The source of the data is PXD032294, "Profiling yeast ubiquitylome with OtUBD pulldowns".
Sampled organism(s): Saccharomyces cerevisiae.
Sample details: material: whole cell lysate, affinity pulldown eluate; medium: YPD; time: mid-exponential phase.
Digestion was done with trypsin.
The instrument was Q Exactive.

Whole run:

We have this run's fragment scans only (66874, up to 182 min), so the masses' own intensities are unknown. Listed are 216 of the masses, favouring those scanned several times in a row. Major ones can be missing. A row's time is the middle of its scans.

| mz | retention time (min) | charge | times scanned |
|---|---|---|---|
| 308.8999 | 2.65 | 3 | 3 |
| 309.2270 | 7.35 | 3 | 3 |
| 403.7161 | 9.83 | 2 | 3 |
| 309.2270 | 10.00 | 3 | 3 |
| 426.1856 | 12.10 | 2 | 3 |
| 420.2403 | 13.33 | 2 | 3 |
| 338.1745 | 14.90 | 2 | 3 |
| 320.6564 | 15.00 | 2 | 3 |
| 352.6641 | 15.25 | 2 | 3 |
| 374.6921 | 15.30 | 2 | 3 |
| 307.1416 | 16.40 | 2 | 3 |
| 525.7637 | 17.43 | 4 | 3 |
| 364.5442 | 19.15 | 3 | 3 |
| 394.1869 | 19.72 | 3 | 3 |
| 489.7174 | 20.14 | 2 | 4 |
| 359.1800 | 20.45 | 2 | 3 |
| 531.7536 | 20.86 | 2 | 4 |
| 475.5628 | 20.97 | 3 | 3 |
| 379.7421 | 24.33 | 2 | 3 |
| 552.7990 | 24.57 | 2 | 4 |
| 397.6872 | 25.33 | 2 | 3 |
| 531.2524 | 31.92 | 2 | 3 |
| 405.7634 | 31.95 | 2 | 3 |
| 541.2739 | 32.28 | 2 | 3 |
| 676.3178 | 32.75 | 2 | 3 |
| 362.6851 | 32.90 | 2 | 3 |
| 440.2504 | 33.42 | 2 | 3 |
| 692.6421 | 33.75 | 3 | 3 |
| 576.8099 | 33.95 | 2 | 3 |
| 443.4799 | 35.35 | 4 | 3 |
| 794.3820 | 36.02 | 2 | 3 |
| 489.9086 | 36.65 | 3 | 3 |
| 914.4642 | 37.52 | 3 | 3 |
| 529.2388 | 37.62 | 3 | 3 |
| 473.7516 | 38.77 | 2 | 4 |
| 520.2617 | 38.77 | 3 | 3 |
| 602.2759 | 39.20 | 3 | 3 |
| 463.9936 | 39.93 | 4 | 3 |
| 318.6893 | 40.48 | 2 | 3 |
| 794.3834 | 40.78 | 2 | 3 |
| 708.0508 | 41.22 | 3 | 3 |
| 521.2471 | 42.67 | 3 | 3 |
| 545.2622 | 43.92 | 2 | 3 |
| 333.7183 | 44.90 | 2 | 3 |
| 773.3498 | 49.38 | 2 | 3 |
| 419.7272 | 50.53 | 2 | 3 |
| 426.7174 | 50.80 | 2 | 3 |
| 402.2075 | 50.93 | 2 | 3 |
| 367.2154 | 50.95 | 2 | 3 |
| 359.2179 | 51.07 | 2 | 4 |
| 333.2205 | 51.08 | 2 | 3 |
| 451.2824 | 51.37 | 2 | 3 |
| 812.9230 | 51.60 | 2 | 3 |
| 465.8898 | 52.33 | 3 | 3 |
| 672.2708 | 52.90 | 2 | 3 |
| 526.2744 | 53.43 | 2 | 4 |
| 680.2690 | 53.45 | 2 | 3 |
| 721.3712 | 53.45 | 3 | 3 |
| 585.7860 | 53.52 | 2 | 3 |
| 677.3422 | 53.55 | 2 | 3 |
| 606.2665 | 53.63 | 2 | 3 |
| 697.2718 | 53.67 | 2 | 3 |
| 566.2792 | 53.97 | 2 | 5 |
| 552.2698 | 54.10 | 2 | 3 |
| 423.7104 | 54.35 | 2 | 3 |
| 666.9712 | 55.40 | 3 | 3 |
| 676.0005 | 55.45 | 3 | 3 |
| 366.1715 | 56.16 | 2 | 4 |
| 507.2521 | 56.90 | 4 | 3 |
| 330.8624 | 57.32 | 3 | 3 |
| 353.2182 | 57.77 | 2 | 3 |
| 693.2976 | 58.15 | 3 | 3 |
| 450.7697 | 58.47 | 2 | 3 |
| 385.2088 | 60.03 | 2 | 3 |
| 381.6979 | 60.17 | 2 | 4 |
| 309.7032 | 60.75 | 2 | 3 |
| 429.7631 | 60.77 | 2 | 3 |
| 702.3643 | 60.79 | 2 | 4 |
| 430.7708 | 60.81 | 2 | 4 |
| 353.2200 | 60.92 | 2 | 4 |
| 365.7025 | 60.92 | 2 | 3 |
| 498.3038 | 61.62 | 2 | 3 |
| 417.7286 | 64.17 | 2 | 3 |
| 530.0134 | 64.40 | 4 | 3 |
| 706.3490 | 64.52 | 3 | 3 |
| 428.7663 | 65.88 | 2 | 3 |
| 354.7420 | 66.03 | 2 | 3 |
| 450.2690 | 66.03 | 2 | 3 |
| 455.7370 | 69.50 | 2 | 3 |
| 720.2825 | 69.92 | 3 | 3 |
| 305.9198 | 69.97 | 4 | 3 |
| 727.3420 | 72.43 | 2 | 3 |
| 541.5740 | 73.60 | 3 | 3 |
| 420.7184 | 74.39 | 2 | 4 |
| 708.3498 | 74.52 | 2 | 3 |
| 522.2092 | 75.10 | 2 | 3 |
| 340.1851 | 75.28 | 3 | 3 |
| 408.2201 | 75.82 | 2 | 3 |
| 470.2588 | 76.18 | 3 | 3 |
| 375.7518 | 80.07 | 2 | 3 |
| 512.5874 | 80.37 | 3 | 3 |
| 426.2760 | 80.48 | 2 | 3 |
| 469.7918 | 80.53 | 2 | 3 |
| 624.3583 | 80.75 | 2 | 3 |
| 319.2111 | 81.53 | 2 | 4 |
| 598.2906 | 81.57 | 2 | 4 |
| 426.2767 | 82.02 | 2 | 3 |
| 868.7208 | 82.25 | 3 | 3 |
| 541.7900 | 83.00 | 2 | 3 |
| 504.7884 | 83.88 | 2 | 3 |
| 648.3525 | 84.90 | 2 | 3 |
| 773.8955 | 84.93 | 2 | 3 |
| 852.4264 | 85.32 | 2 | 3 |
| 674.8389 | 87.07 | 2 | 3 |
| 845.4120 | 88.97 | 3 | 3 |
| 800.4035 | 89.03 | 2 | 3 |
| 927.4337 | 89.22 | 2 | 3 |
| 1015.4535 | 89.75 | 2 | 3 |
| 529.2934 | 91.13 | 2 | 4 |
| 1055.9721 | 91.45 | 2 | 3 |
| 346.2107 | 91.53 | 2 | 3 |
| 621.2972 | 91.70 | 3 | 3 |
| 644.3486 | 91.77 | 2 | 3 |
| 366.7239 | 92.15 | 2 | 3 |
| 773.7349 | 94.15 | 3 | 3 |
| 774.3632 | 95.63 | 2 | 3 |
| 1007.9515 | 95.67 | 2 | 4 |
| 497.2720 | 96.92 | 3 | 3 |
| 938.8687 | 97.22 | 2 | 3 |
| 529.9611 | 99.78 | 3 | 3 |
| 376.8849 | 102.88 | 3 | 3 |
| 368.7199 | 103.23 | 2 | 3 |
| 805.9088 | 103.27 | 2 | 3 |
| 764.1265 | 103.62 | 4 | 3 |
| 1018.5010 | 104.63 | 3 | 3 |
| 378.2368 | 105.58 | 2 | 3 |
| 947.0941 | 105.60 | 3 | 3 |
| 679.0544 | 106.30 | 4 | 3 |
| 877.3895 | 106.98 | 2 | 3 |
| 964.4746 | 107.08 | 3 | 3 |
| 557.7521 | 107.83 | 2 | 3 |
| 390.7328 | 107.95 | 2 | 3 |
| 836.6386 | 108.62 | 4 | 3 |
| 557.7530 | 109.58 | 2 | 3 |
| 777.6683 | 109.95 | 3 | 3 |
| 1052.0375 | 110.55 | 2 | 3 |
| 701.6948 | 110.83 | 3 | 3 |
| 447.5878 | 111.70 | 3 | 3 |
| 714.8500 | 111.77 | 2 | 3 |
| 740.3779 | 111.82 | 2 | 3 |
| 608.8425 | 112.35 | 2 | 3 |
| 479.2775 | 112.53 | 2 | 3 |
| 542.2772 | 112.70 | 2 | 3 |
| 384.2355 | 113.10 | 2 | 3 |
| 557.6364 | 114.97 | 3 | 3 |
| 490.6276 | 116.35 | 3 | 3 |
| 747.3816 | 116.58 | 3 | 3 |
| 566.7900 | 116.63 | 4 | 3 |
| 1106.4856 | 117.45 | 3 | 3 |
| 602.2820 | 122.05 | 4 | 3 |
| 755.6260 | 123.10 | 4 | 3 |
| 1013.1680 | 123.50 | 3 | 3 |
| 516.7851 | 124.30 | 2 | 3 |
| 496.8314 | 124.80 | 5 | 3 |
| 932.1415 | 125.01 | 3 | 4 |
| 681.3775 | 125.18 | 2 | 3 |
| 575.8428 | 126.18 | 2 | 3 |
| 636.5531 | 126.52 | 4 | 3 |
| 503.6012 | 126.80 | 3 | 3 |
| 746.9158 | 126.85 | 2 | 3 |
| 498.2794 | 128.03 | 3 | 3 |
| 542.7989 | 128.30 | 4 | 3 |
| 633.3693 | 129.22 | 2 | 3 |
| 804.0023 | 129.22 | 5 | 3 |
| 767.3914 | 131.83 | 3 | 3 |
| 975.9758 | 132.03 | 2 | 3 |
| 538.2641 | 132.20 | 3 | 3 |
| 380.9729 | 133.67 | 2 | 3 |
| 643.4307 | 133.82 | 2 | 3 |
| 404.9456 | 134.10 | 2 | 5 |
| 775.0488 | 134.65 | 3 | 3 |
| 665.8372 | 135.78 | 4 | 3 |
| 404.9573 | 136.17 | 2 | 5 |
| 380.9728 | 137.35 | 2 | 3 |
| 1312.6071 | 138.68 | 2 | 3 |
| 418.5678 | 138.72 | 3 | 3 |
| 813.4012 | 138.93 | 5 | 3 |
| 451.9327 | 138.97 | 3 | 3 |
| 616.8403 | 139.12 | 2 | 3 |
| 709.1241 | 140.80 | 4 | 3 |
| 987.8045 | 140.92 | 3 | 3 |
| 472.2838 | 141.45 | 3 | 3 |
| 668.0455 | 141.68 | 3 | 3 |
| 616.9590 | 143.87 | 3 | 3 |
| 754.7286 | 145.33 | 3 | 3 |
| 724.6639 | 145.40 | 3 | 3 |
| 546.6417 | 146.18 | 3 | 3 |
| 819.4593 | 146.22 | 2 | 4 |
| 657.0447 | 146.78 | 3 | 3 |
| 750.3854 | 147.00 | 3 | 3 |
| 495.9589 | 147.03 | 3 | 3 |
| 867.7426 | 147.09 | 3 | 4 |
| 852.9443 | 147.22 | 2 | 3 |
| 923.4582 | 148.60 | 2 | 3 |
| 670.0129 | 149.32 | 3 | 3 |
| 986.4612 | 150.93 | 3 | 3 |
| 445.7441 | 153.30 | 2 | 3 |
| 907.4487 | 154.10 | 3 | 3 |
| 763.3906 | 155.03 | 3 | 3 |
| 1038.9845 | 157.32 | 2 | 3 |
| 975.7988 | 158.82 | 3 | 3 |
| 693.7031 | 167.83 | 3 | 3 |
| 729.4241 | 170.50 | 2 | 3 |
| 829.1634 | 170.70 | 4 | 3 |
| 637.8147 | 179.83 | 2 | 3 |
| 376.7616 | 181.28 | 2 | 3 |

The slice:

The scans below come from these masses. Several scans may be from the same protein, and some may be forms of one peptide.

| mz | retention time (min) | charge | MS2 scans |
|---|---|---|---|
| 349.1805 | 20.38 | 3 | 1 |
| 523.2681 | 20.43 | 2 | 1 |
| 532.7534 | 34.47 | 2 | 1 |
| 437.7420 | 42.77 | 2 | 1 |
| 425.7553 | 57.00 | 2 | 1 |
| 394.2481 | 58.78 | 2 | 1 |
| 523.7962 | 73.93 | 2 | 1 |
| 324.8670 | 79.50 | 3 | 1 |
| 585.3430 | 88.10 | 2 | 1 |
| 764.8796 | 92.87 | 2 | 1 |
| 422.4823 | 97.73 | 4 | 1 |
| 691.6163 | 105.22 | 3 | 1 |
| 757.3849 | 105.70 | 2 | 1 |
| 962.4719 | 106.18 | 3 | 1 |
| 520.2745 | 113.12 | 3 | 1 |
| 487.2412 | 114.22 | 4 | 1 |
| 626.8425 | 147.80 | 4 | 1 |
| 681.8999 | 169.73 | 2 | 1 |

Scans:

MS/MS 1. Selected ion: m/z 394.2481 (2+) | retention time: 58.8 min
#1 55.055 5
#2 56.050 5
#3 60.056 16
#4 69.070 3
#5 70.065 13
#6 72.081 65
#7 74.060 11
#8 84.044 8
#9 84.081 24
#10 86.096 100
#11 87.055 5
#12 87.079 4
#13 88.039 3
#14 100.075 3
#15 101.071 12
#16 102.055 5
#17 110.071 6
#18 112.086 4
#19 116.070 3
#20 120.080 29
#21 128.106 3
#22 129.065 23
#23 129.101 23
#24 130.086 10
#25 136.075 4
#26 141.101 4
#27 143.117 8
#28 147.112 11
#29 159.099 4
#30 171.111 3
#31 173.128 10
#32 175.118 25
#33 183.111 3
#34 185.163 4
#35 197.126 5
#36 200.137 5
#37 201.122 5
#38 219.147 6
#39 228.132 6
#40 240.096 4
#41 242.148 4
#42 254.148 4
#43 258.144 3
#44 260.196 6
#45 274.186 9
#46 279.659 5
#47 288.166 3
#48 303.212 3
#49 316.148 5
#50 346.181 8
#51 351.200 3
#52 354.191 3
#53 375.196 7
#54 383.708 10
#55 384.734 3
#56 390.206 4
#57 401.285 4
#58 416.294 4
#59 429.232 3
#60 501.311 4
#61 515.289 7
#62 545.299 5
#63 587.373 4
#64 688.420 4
Top candidate: VTDVILK 98%
From: 5-oxoprolinase (OXP1, P28273)
Fragment matches:
86.096 → immonium L/I
72.081 → immonium V
84.081 → immonium K-NH3
129.101 → y1-H2O
74.060 → immonium T
147.112 → y1
173.128 → a2
130.086 → y1-NH3
260.196 → y2
201.122 → b2
316.148 → b3
688.420 → y6
587.373 → y5
88.039 → immonium D
429.232 → int(TDVI)
183.111 → b2-H2O

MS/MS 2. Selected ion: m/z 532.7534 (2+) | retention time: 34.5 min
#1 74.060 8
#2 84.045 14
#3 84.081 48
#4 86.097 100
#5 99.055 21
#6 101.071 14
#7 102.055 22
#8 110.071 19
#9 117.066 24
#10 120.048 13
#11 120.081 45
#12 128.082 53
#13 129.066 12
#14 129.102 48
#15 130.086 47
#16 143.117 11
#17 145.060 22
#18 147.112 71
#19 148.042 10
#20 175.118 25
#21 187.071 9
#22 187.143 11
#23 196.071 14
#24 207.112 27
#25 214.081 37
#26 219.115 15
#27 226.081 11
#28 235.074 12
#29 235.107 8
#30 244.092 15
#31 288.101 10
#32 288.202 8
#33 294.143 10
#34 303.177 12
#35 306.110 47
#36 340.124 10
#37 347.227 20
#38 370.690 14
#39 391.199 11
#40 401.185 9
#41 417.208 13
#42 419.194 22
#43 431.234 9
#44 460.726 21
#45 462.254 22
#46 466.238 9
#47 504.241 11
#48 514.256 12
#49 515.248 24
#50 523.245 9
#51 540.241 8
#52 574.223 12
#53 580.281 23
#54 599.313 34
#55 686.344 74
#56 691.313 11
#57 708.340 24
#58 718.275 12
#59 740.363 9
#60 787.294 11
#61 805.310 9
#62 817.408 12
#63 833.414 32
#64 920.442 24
Top candidate: GSSFSHDSIK 99%
From: Partitioning protein REP1 (REP1, P03871)
Fragment matches:
86.097 → immonium L/I
686.344 → y6
147.112 → y1
129.102 → y1-H2O
84.081 → immonium K-NH3
130.086 → y1-NH3
120.081 → immonium F
214.081 → b3-H2O
599.313 → y5
833.414 → y7
207.112 → int(SF-CO)
117.066 → a2
920.442 → y8
145.060 → b2
462.254 → y4
460.726 → y8++
347.227 → y3
110.071 → immonium H
417.208 → y7++
718.275 → b7
787.294 → b8-H2O
504.241 → y9++
340.124 → int(SHD)
805.310 → b8
235.107 → int(SF)

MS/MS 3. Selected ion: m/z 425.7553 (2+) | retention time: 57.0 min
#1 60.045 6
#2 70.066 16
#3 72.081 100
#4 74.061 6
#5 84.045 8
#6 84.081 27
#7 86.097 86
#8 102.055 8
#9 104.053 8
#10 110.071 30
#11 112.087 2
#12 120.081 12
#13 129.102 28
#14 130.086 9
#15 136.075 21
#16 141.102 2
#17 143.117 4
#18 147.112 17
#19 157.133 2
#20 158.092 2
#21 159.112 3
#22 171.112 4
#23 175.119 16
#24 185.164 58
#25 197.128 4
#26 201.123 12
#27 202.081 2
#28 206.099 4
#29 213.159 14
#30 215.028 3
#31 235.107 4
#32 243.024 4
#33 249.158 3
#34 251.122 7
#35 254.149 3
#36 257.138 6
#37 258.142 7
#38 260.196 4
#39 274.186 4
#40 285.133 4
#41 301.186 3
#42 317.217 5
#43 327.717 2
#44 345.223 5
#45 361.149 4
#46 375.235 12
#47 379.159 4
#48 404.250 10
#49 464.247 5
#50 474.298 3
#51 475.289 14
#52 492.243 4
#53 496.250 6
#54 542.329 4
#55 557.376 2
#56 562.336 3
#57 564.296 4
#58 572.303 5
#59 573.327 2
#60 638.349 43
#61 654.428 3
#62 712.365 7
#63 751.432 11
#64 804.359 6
Top candidate: VLYASGIK 99%
From: 5-oxoprolinase (OXP1, P28273)
Fragment matches:
72.081 → immonium V
86.097 → immonium L/I
185.164 → a2
638.349 → y6
129.102 → y1-H2O
84.081 → immonium K-NH3
136.075 → immonium Y
147.112 → y1
475.289 → y5
213.159 → b2
751.432 → y7
404.250 → y4
130.086 → y1-NH3
258.142 → int(SGI)
60.045 → immonium S
317.217 → y3
143.117 → int(GI-CO)
235.107 → int(YA)
260.196 → y2
171.112 → int(GI)
379.159 → int(YASG)

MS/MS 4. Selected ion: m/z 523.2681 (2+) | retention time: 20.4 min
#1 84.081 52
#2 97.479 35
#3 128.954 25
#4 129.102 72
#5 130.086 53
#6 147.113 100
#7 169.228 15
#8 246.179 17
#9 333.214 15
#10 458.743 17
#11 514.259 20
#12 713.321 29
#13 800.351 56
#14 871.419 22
Top candidate: ERNPSESVK 99%
From: Zinc finger chaperone ZPR1 (ZPR1, P53303)
Fragment matches:
147.113 → y1
129.102 → y1-H2O
800.351 → b7
130.086 → y1-NH3
84.081 → immonium K-NH3
713.321 → b6
514.259 → parent-H2O++
246.179 → y2
458.743 → y8++
333.214 → y3

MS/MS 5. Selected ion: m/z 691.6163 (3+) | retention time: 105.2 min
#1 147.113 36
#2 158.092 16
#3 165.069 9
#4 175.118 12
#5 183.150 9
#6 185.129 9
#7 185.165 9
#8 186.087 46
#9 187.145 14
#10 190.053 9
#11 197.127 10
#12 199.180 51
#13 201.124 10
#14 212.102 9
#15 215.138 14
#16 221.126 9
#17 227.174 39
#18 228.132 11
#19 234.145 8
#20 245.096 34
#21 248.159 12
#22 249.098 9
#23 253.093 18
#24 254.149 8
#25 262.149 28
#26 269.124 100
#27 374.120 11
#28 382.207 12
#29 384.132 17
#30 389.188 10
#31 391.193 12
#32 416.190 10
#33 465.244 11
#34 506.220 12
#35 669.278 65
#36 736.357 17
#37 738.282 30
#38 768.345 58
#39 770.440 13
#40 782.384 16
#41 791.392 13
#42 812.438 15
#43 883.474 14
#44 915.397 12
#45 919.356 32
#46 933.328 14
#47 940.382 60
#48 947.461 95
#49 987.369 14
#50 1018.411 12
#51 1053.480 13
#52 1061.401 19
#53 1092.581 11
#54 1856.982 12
Top candidate: [Gln->pyro-Glu]-QC[Methylthio]IM[Oxidation]QHFQPM[Oxidation]VYDESR 99%
From: Partitioning protein REP1 (REP1, P03871)
Fragment matches:
669.278 → y5
768.345 → y6
262.149 → y2
1061.401 → b8
158.092 → y1-NH3
933.328 → b7
915.397 → y7
391.193 → y3
175.118 → y1
506.220 → y4
374.120 → b3

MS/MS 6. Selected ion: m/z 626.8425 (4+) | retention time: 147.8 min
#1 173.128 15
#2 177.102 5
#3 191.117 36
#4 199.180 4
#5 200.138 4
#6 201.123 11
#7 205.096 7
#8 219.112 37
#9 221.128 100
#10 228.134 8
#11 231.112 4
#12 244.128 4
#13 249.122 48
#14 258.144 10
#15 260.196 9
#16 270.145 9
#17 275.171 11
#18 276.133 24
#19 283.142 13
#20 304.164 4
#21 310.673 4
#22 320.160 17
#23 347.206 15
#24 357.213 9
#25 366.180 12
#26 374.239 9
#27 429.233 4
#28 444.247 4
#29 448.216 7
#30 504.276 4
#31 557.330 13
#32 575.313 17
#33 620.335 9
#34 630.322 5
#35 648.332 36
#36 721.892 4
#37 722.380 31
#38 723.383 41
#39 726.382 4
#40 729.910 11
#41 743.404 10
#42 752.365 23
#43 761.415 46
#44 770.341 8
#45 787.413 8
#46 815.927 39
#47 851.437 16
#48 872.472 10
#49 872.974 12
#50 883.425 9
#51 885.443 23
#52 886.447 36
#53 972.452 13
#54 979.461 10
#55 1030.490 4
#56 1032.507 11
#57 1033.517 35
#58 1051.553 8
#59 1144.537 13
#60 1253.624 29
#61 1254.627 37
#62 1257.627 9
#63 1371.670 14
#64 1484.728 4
Top candidate: GFKDSLLIGDQTRPDIFNLNIK 90%
From: 5-oxoprolinase (OXP1, P28273)
Fragment matches:
761.415 → b7
815.927 → y14++
648.332 → b6
872.974 → y15++ 13C
729.910 → y12++
872.472 → y15++
743.404 → b7-H2O
260.196 → y2
357.213 → y3-NH3
374.239 → y3
1257.627 → b12-H2O
620.335 → a6
787.413 → y13++
448.216 → b4
205.096 → b2
177.102 → a2
630.322 → b6-H2O
444.247 → y11+++
429.233 → b8-NH3++
Likely also present: AFFYFAELSR, charge 2, m/z 625.81; its peaks: b2 219.112, b3 366.180, y4 504.276, y5 575.313, y6 722.380, y7 885.443, y8 1032.507

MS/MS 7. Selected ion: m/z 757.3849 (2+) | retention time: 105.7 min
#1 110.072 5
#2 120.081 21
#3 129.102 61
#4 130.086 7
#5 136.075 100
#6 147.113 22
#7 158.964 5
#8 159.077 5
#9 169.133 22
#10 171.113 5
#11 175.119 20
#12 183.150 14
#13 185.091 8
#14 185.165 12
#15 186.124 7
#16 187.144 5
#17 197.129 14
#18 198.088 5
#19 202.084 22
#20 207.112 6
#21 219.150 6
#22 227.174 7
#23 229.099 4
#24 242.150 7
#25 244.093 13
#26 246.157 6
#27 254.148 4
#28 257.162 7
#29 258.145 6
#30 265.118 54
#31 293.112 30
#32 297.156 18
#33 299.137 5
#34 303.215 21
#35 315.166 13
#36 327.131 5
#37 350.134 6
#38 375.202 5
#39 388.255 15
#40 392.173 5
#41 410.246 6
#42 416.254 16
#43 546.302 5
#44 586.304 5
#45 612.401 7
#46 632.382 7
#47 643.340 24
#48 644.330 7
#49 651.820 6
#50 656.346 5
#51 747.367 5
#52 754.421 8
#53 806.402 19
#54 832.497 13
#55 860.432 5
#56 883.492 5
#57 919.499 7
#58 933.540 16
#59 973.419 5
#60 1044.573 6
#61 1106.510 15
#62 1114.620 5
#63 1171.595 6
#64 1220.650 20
Top candidate: YEGTETSLMILQK isolated at M+1 99%
From: 5-oxoprolinase (OXP1, P28273)
Fragment matches:
136.075 → immonium Y
129.102 → y1-H2O
265.118 → a2
293.112 → b2
147.113 → y1
1220.650 → y11
933.540 → y8
388.255 → y3
832.497 → y7
632.382 → y5
130.086 → y1-NH3
257.162 → y2-H2O
258.145 → y2-NH3
350.134 → b3
1044.573 → y9-H2O

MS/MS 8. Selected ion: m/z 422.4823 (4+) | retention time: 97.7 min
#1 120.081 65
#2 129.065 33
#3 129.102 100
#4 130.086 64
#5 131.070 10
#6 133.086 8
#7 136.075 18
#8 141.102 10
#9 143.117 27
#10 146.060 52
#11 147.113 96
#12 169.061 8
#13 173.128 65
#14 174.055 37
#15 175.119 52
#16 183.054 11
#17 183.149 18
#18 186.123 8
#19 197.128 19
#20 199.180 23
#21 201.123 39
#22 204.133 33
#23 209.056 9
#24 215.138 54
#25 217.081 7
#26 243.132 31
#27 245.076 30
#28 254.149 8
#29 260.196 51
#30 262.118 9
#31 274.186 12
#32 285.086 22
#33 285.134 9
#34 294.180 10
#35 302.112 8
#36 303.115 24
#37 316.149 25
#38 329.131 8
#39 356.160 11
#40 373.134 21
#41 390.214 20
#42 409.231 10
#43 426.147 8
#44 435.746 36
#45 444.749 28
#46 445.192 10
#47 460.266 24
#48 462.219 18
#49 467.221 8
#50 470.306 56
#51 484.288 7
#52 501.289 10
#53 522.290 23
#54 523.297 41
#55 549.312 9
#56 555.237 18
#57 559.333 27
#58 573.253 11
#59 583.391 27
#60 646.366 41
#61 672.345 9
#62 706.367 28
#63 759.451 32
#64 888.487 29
Top candidate: TVDEQLIEISHFKK 99%
From: 5-oxoprolinase (OXP1, P28273)
Fragment matches:
129.102 → y1-H2O
147.113 → y1
173.128 → a2
120.081 → immonium F
130.086 → y1-NH3
646.366 → y5
201.123 → b2
435.746 → y7-H2O++
759.451 → y6
888.487 → y7
444.749 → y7++
559.333 → y4
316.149 → b3
373.134 → int(DEQ)
555.237 → b5-H2O
573.253 → b5
501.289 → y8++
445.192 → b4
467.221 → int(EISH)

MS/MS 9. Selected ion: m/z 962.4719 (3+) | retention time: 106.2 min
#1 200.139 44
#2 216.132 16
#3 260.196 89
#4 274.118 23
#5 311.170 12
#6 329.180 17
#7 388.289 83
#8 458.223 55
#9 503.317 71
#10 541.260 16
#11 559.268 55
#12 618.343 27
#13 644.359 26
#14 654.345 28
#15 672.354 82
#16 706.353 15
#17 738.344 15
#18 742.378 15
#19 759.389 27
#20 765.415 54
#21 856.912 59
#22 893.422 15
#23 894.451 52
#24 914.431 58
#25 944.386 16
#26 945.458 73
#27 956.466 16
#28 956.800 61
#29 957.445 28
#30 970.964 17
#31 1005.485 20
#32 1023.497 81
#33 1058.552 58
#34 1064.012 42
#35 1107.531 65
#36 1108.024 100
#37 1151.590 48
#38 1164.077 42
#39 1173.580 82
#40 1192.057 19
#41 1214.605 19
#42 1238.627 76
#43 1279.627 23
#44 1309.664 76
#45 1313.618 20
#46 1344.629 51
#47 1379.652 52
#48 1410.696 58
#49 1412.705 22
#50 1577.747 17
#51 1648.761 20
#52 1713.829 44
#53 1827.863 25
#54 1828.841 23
Top candidate: unassigned

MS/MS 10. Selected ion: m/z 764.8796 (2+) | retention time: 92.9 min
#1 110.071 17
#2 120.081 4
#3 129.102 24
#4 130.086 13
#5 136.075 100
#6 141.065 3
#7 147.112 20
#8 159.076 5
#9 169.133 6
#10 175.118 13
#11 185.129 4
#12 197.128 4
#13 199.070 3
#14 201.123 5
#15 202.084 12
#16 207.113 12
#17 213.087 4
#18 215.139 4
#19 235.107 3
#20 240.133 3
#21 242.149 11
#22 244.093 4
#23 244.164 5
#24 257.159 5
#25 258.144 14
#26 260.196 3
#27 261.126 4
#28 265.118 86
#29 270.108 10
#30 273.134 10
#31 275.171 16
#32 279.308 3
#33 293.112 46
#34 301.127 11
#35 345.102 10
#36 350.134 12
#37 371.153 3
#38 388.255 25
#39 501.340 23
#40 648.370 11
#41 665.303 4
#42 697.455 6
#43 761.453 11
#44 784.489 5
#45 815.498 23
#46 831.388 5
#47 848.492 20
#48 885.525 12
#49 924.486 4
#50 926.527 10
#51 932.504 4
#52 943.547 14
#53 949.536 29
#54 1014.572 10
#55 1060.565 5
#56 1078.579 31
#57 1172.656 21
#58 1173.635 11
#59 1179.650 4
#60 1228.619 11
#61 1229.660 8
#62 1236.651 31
Top candidate: YEGTETSLM[Oxidation]ILQK 99%
From: 5-oxoprolinase (OXP1, P28273)
Fragment matches:
136.075 → immonium Y
265.118 → a2
293.112 → b2
1078.579 → y9
1236.651 → y11
949.536 → y8
388.255 → y3
129.102 → y1-H2O
501.340 → y4
1172.656 → y11-CH4SO
147.112 → y1
848.492 → y7
275.171 → y2
258.144 → y2-NH3
130.086 → y1-NH3
350.134 → b3
648.370 → y5
761.453 → y6
242.149 → int(LQ)
697.455 → y6-CH4SO
257.159 → y2-H2O
201.123 → int(SL)
159.076 → int(GT)
784.489 → y7-CH4SO
1060.565 → y9-H2O
932.504 → y8-NH3
261.126 → int(LM[Oxidation])
141.065 → int(GT-H2O)

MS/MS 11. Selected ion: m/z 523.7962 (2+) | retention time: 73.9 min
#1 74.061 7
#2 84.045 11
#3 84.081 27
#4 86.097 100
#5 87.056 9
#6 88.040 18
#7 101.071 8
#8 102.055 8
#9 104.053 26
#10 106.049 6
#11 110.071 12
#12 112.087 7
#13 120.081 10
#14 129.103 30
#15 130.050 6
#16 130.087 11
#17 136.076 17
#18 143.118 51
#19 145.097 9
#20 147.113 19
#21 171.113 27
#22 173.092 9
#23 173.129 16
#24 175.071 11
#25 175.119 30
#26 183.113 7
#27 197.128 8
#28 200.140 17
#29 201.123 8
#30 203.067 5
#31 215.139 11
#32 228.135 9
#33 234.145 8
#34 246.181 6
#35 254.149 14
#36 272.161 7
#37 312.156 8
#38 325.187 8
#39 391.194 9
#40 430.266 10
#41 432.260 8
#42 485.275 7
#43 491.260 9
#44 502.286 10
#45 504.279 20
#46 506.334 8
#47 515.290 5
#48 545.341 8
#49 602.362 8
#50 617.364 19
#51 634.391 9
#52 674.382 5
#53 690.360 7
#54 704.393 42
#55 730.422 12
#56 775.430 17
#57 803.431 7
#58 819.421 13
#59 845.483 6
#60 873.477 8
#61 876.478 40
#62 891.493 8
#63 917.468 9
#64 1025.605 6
Top candidate: AVTASILSER 99%
From: 5-oxoprolinase (OXP1, P28273)
Fragment matches:
86.097 → immonium L/I
143.118 → a2
704.393 → y6
876.478 → y8
175.119 → y1
171.113 → b2
504.279 → y4
617.364 → y5
775.430 → y7
173.129 → int(VT-CO)
254.149 → b3-H2O
84.045 → immonium E-H2O
391.194 → y3
173.092 → int(TA)
145.097 → int(TA-CO)
201.123 → int(VT)
102.055 → immonium E
325.187 → b4-H2O
272.161 → b3
74.061 → immonium T
112.087 → immonium R-NH3
183.113 → int(VT-H2O)

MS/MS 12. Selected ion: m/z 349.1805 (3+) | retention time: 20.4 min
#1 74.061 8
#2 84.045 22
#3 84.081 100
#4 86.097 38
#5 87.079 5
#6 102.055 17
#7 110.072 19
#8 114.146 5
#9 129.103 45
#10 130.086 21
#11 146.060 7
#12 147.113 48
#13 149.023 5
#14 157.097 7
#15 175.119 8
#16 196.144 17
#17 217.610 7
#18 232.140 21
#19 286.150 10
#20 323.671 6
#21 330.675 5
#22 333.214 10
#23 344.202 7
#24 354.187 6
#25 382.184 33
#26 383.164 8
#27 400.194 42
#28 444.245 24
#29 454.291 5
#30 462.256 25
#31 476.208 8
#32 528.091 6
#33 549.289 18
Top candidate: ERNPSESVK 99%
From: Zinc finger chaperone ZPR1 (ZPR1, P53303)
Fragment matches:
84.081 → immonium K-NH3
147.113 → y1
129.103 → y1-H2O
400.194 → b3
382.184 → b3-H2O
462.256 → y4
444.245 → y4-H2O
84.045 → immonium E-H2O
130.086 → y1-NH3
549.289 → y5
102.055 → a1
333.214 → y3
286.150 → b2
383.164 → b3-NH3
74.061 → y1++
323.671 → y6++

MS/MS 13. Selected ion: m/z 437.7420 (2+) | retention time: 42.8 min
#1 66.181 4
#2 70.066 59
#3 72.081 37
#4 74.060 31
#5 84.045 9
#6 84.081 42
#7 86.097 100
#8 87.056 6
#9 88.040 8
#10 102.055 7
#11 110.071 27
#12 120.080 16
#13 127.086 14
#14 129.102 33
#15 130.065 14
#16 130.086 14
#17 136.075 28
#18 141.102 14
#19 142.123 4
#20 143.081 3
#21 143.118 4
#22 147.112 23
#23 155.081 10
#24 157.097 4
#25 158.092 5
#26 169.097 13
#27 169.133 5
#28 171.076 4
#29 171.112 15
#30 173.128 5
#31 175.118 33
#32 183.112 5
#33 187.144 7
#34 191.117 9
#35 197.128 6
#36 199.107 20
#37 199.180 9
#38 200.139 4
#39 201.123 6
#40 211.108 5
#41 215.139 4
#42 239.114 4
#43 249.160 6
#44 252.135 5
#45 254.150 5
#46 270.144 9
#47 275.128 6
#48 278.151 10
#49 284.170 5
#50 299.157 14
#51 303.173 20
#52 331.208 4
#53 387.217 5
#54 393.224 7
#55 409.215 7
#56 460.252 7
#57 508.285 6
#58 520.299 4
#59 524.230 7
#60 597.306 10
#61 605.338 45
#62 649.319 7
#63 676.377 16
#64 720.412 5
Top candidate: TPAPVAYR 99%
From: SAGA complex/transcription factor TFIID complex subunit TAF12 (TAF12, Q03761)
Fragment matches:
70.066 → immonium P
605.338 → y5
72.081 → immonium V
175.118 → y1
74.060 → a1
136.075 → immonium Y
303.173 → y5++
199.107 → b2
676.377 → y6
171.112 → a2
270.144 → b3
409.215 → y3
508.285 → y4
252.135 → b3-H2O
387.217 → y7++
158.092 → y1-NH3

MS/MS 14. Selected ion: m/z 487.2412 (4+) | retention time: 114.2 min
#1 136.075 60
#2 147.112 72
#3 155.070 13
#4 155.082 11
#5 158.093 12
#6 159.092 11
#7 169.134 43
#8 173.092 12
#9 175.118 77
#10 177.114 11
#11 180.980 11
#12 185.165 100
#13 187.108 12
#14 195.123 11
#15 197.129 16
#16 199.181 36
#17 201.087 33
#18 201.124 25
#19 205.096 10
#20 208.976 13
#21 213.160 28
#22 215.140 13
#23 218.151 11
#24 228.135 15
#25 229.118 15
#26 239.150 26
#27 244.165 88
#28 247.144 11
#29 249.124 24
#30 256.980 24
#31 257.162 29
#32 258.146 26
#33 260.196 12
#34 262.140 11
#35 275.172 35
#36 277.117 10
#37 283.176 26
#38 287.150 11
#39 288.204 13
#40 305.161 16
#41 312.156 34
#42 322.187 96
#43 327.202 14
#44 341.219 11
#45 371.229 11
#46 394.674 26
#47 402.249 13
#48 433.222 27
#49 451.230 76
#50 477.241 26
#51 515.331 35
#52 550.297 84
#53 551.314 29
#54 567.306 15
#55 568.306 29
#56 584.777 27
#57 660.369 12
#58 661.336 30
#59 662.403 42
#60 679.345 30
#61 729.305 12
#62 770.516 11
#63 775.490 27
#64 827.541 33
Top candidate: FEEHWKPVDVEVEFR 99%
From: Partitioning protein REP1 (REP1, P03871)
Fragment matches:
322.187 → y2
550.297 → y4
175.118 → y1
451.230 → y3
312.156 → int(PVD)
679.345 → y5
661.336 → y5-H2O
433.222 → y3-H2O
584.777 → b9++
249.124 → a2
305.161 → y2-NH3
158.093 → y1-NH3
729.305 → b5
159.092 → immonium W
277.117 → b2

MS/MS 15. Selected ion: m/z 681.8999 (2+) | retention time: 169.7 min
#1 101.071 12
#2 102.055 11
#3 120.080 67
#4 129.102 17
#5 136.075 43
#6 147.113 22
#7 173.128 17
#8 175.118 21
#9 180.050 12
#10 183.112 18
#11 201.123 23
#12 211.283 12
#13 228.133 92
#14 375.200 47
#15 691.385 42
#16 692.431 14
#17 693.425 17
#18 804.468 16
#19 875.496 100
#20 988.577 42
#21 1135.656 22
Top candidate: INFIALFNALAR 99%
From: ABC1 family protein YPL109C, mitochondrial (YPL109C, Q02981)
Fragment matches:
875.496 → y8
228.133 → b2
120.080 → immonium F
375.200 → b3
691.385 → y6
1135.656 → y10
175.118 → y1
804.468 → y7

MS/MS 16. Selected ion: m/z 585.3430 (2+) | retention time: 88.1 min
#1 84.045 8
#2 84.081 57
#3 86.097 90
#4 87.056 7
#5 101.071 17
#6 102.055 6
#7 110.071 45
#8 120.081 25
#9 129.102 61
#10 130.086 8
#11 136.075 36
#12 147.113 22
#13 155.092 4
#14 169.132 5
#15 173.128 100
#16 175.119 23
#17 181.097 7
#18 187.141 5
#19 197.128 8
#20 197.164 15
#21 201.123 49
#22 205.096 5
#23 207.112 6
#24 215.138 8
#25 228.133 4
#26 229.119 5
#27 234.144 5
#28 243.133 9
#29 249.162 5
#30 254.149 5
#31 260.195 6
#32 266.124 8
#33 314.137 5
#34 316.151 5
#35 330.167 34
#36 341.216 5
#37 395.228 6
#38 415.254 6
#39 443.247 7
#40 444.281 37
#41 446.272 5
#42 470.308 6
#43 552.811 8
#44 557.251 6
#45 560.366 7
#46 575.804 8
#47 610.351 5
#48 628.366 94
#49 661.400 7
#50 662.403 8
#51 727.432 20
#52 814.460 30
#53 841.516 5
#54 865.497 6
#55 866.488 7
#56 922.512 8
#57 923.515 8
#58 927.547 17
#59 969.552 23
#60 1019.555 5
Top candidate: TVEIVPSPISK 99%
From: Ubiquitin carboxyl-terminal hydrolase 3 (UBP3, Q01477)
Fragment matches:
173.128 → a2
628.366 → y6
86.097 → immonium L/I
129.102 → y1-H2O
84.081 → immonium K-NH3
201.123 → b2
444.281 → y4
330.167 → b3
969.552 → y9
147.113 → y1
727.432 → y7
243.133 → int(EI)
84.045 → immonium E-H2O
215.138 → int(EI-CO)
130.086 → y1-NH3
197.128 → int(VP)
443.247 → b4
395.228 → int(PSPI)
415.254 → a4
102.055 → immonium E
610.351 → y6-H2O
234.144 → y2
229.119 → int(VE)
169.132 → int(VP-CO)

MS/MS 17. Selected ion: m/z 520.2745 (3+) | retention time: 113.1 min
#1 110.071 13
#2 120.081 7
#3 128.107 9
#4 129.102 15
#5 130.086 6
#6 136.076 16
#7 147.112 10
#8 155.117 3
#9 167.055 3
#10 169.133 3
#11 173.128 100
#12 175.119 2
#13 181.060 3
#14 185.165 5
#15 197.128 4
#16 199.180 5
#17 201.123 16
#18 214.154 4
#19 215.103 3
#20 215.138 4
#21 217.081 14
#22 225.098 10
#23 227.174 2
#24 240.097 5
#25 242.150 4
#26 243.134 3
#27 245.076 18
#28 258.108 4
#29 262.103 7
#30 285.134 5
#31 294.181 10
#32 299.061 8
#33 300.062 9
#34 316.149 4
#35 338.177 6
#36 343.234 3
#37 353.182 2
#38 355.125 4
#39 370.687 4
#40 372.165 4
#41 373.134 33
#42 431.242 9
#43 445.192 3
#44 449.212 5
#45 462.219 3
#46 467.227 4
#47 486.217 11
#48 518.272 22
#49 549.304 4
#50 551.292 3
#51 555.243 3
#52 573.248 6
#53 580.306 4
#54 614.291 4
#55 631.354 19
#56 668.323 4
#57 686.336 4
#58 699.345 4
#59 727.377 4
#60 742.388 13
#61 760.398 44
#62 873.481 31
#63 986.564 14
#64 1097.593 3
Compared with scan 8, the neutral mass is about 128.10 Da lighter. Recurring here: scan 8's b2, b3, b4, b5 and y1. Moved by the same mass: that scan's y4 to 431.242 (y3 here), y5 to 518.272 (y4 here), y6 to 631.354 (y5 here), y7 to 760.398 (y6 here).
Top candidate: TVDEQLIEISHFK 99%
From: 5-oxoprolinase (OXP1, P28273)
Fragment matches:
173.128 → a2
760.398 → y6
373.134 → int(DEQ)
873.481 → y7
518.272 → y4
631.354 → y5
245.076 → int(DE)
201.123 → b2
129.102 → y1-H2O
986.564 → y8
217.081 → int(DE-CO)
110.071 → immonium H
742.388 → y6-H2O
486.217 → int(DEQL)
225.098 → int(SH)
147.112 → y1
294.181 → y2
431.242 → y3
120.081 → immonium F
573.248 → b5
130.086 → y1-NH3
285.134 → int(HF)
240.097 → int(EQ-H2O)
199.180 → int(LI-CO)
467.227 → int(EISH)
668.323 → b6-H2O
549.304 → y9-NH3++
686.336 → b6
258.108 → int(EQ)
372.165 → int(SHF)
242.150 → int(QL)
355.125 → int(DEQ-H2O)
215.138 → int(IE-CO)
214.154 → int(QL-CO)
316.149 → b3
555.243 → b5-H2O
1097.593 → y9-NH3
243.134 → int(IE)
445.192 → b4
215.103 → int(VD)
227.174 → int(LI)

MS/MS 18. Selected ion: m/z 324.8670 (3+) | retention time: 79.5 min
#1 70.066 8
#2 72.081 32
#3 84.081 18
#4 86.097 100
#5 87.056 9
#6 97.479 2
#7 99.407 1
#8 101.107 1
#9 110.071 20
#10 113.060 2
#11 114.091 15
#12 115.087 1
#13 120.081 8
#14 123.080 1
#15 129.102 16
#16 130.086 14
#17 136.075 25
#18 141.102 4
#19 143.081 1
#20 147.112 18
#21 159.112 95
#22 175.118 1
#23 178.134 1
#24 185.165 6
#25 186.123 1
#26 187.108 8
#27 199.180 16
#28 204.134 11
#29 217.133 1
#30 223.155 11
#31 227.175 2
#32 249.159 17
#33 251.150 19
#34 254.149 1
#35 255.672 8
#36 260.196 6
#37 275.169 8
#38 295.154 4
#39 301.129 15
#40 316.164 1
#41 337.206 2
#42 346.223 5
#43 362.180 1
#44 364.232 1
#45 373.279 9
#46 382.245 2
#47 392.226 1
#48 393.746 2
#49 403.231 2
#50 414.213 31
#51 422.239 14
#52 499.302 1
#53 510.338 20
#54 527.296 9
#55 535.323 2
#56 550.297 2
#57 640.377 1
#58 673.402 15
Top candidate: SVLYHILK 99%
From: Partitioning protein REP1 (REP1, P03871)
Fragment matches:
86.097 → immonium L/I
159.112 → a2
72.081 → immonium V
414.213 → int(LYH)
136.075 → immonium Y
510.338 → y4
110.071 → immonium H
251.150 → int(HI)
84.081 → immonium K-NH3
147.112 → y1
129.102 → y1-H2O
199.180 → int(IL-CO)
301.129 → int(YH)
673.402 → y5
130.086 → y1-NH3
223.155 → int(HI-CO)
527.296 → int(LYHI)
373.279 → y3
187.108 → b2
255.672 → y4++
260.196 → y2
393.746 → y6++
337.206 → y5++
227.175 → int(IL)
364.232 → int(HIL)
101.107 → immonium K

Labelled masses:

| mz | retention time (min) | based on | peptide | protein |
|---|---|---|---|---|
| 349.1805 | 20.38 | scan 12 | ERNPSESVK | ZPR1 |
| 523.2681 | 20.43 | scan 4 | ERNPSESVK | ZPR1 |
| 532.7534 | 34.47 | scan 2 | GSSFSHDSIK | REP1 |
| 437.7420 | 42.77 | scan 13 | TPAPVAYR | TAF12 |
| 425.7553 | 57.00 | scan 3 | VLYASGIK | OXP1 |
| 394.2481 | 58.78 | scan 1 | VTDVILK | OXP1 |
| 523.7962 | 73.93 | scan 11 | AVTASILSER | OXP1 |
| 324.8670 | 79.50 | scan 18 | SVLYHILK | REP1 |
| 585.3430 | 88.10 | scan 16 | TVEIVPSPISK | UBP3 |
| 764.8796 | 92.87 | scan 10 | YEGTETSLM[Oxidation]ILQK | OXP1 |
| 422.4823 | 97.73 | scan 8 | TVDEQLIEISHFKK | OXP1 |
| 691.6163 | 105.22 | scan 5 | [Gln->pyro-Glu]-QC[Methylthio]IM[Oxidation]QHFQPM[Oxidation]VYDESR | REP1 |
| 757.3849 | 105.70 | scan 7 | YEGTETSLMILQK isolated at M+1 | OXP1 |
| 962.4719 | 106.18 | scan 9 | unknown | - |
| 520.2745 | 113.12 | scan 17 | TVDEQLIEISHFK | OXP1 |
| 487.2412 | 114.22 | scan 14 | FEEHWKPVDVEVEFR | REP1 |
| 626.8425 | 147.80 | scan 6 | GFKDSLLIGDQTRPDIFNLNIK | OXP1 |
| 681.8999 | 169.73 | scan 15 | INFIALFNALAR | YPL109C |

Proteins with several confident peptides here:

- Scans 1, 3, 6, 7, 8, 10, 11 and 17: 7 peptides of 5-oxoprolinase (OXP1, P28273). These scans cover residues 104-125, 189-196, 588-600, 648-661, 1095-1101 and 1216-1225 of its 1286 residues.
- Scans 2, 5, 14 and 18: 4 peptides of Partitioning protein REP1 (REP1, P03871). These scans cover residues 12-27, 298-305, 319-328 and 349-363 of its 373 residues.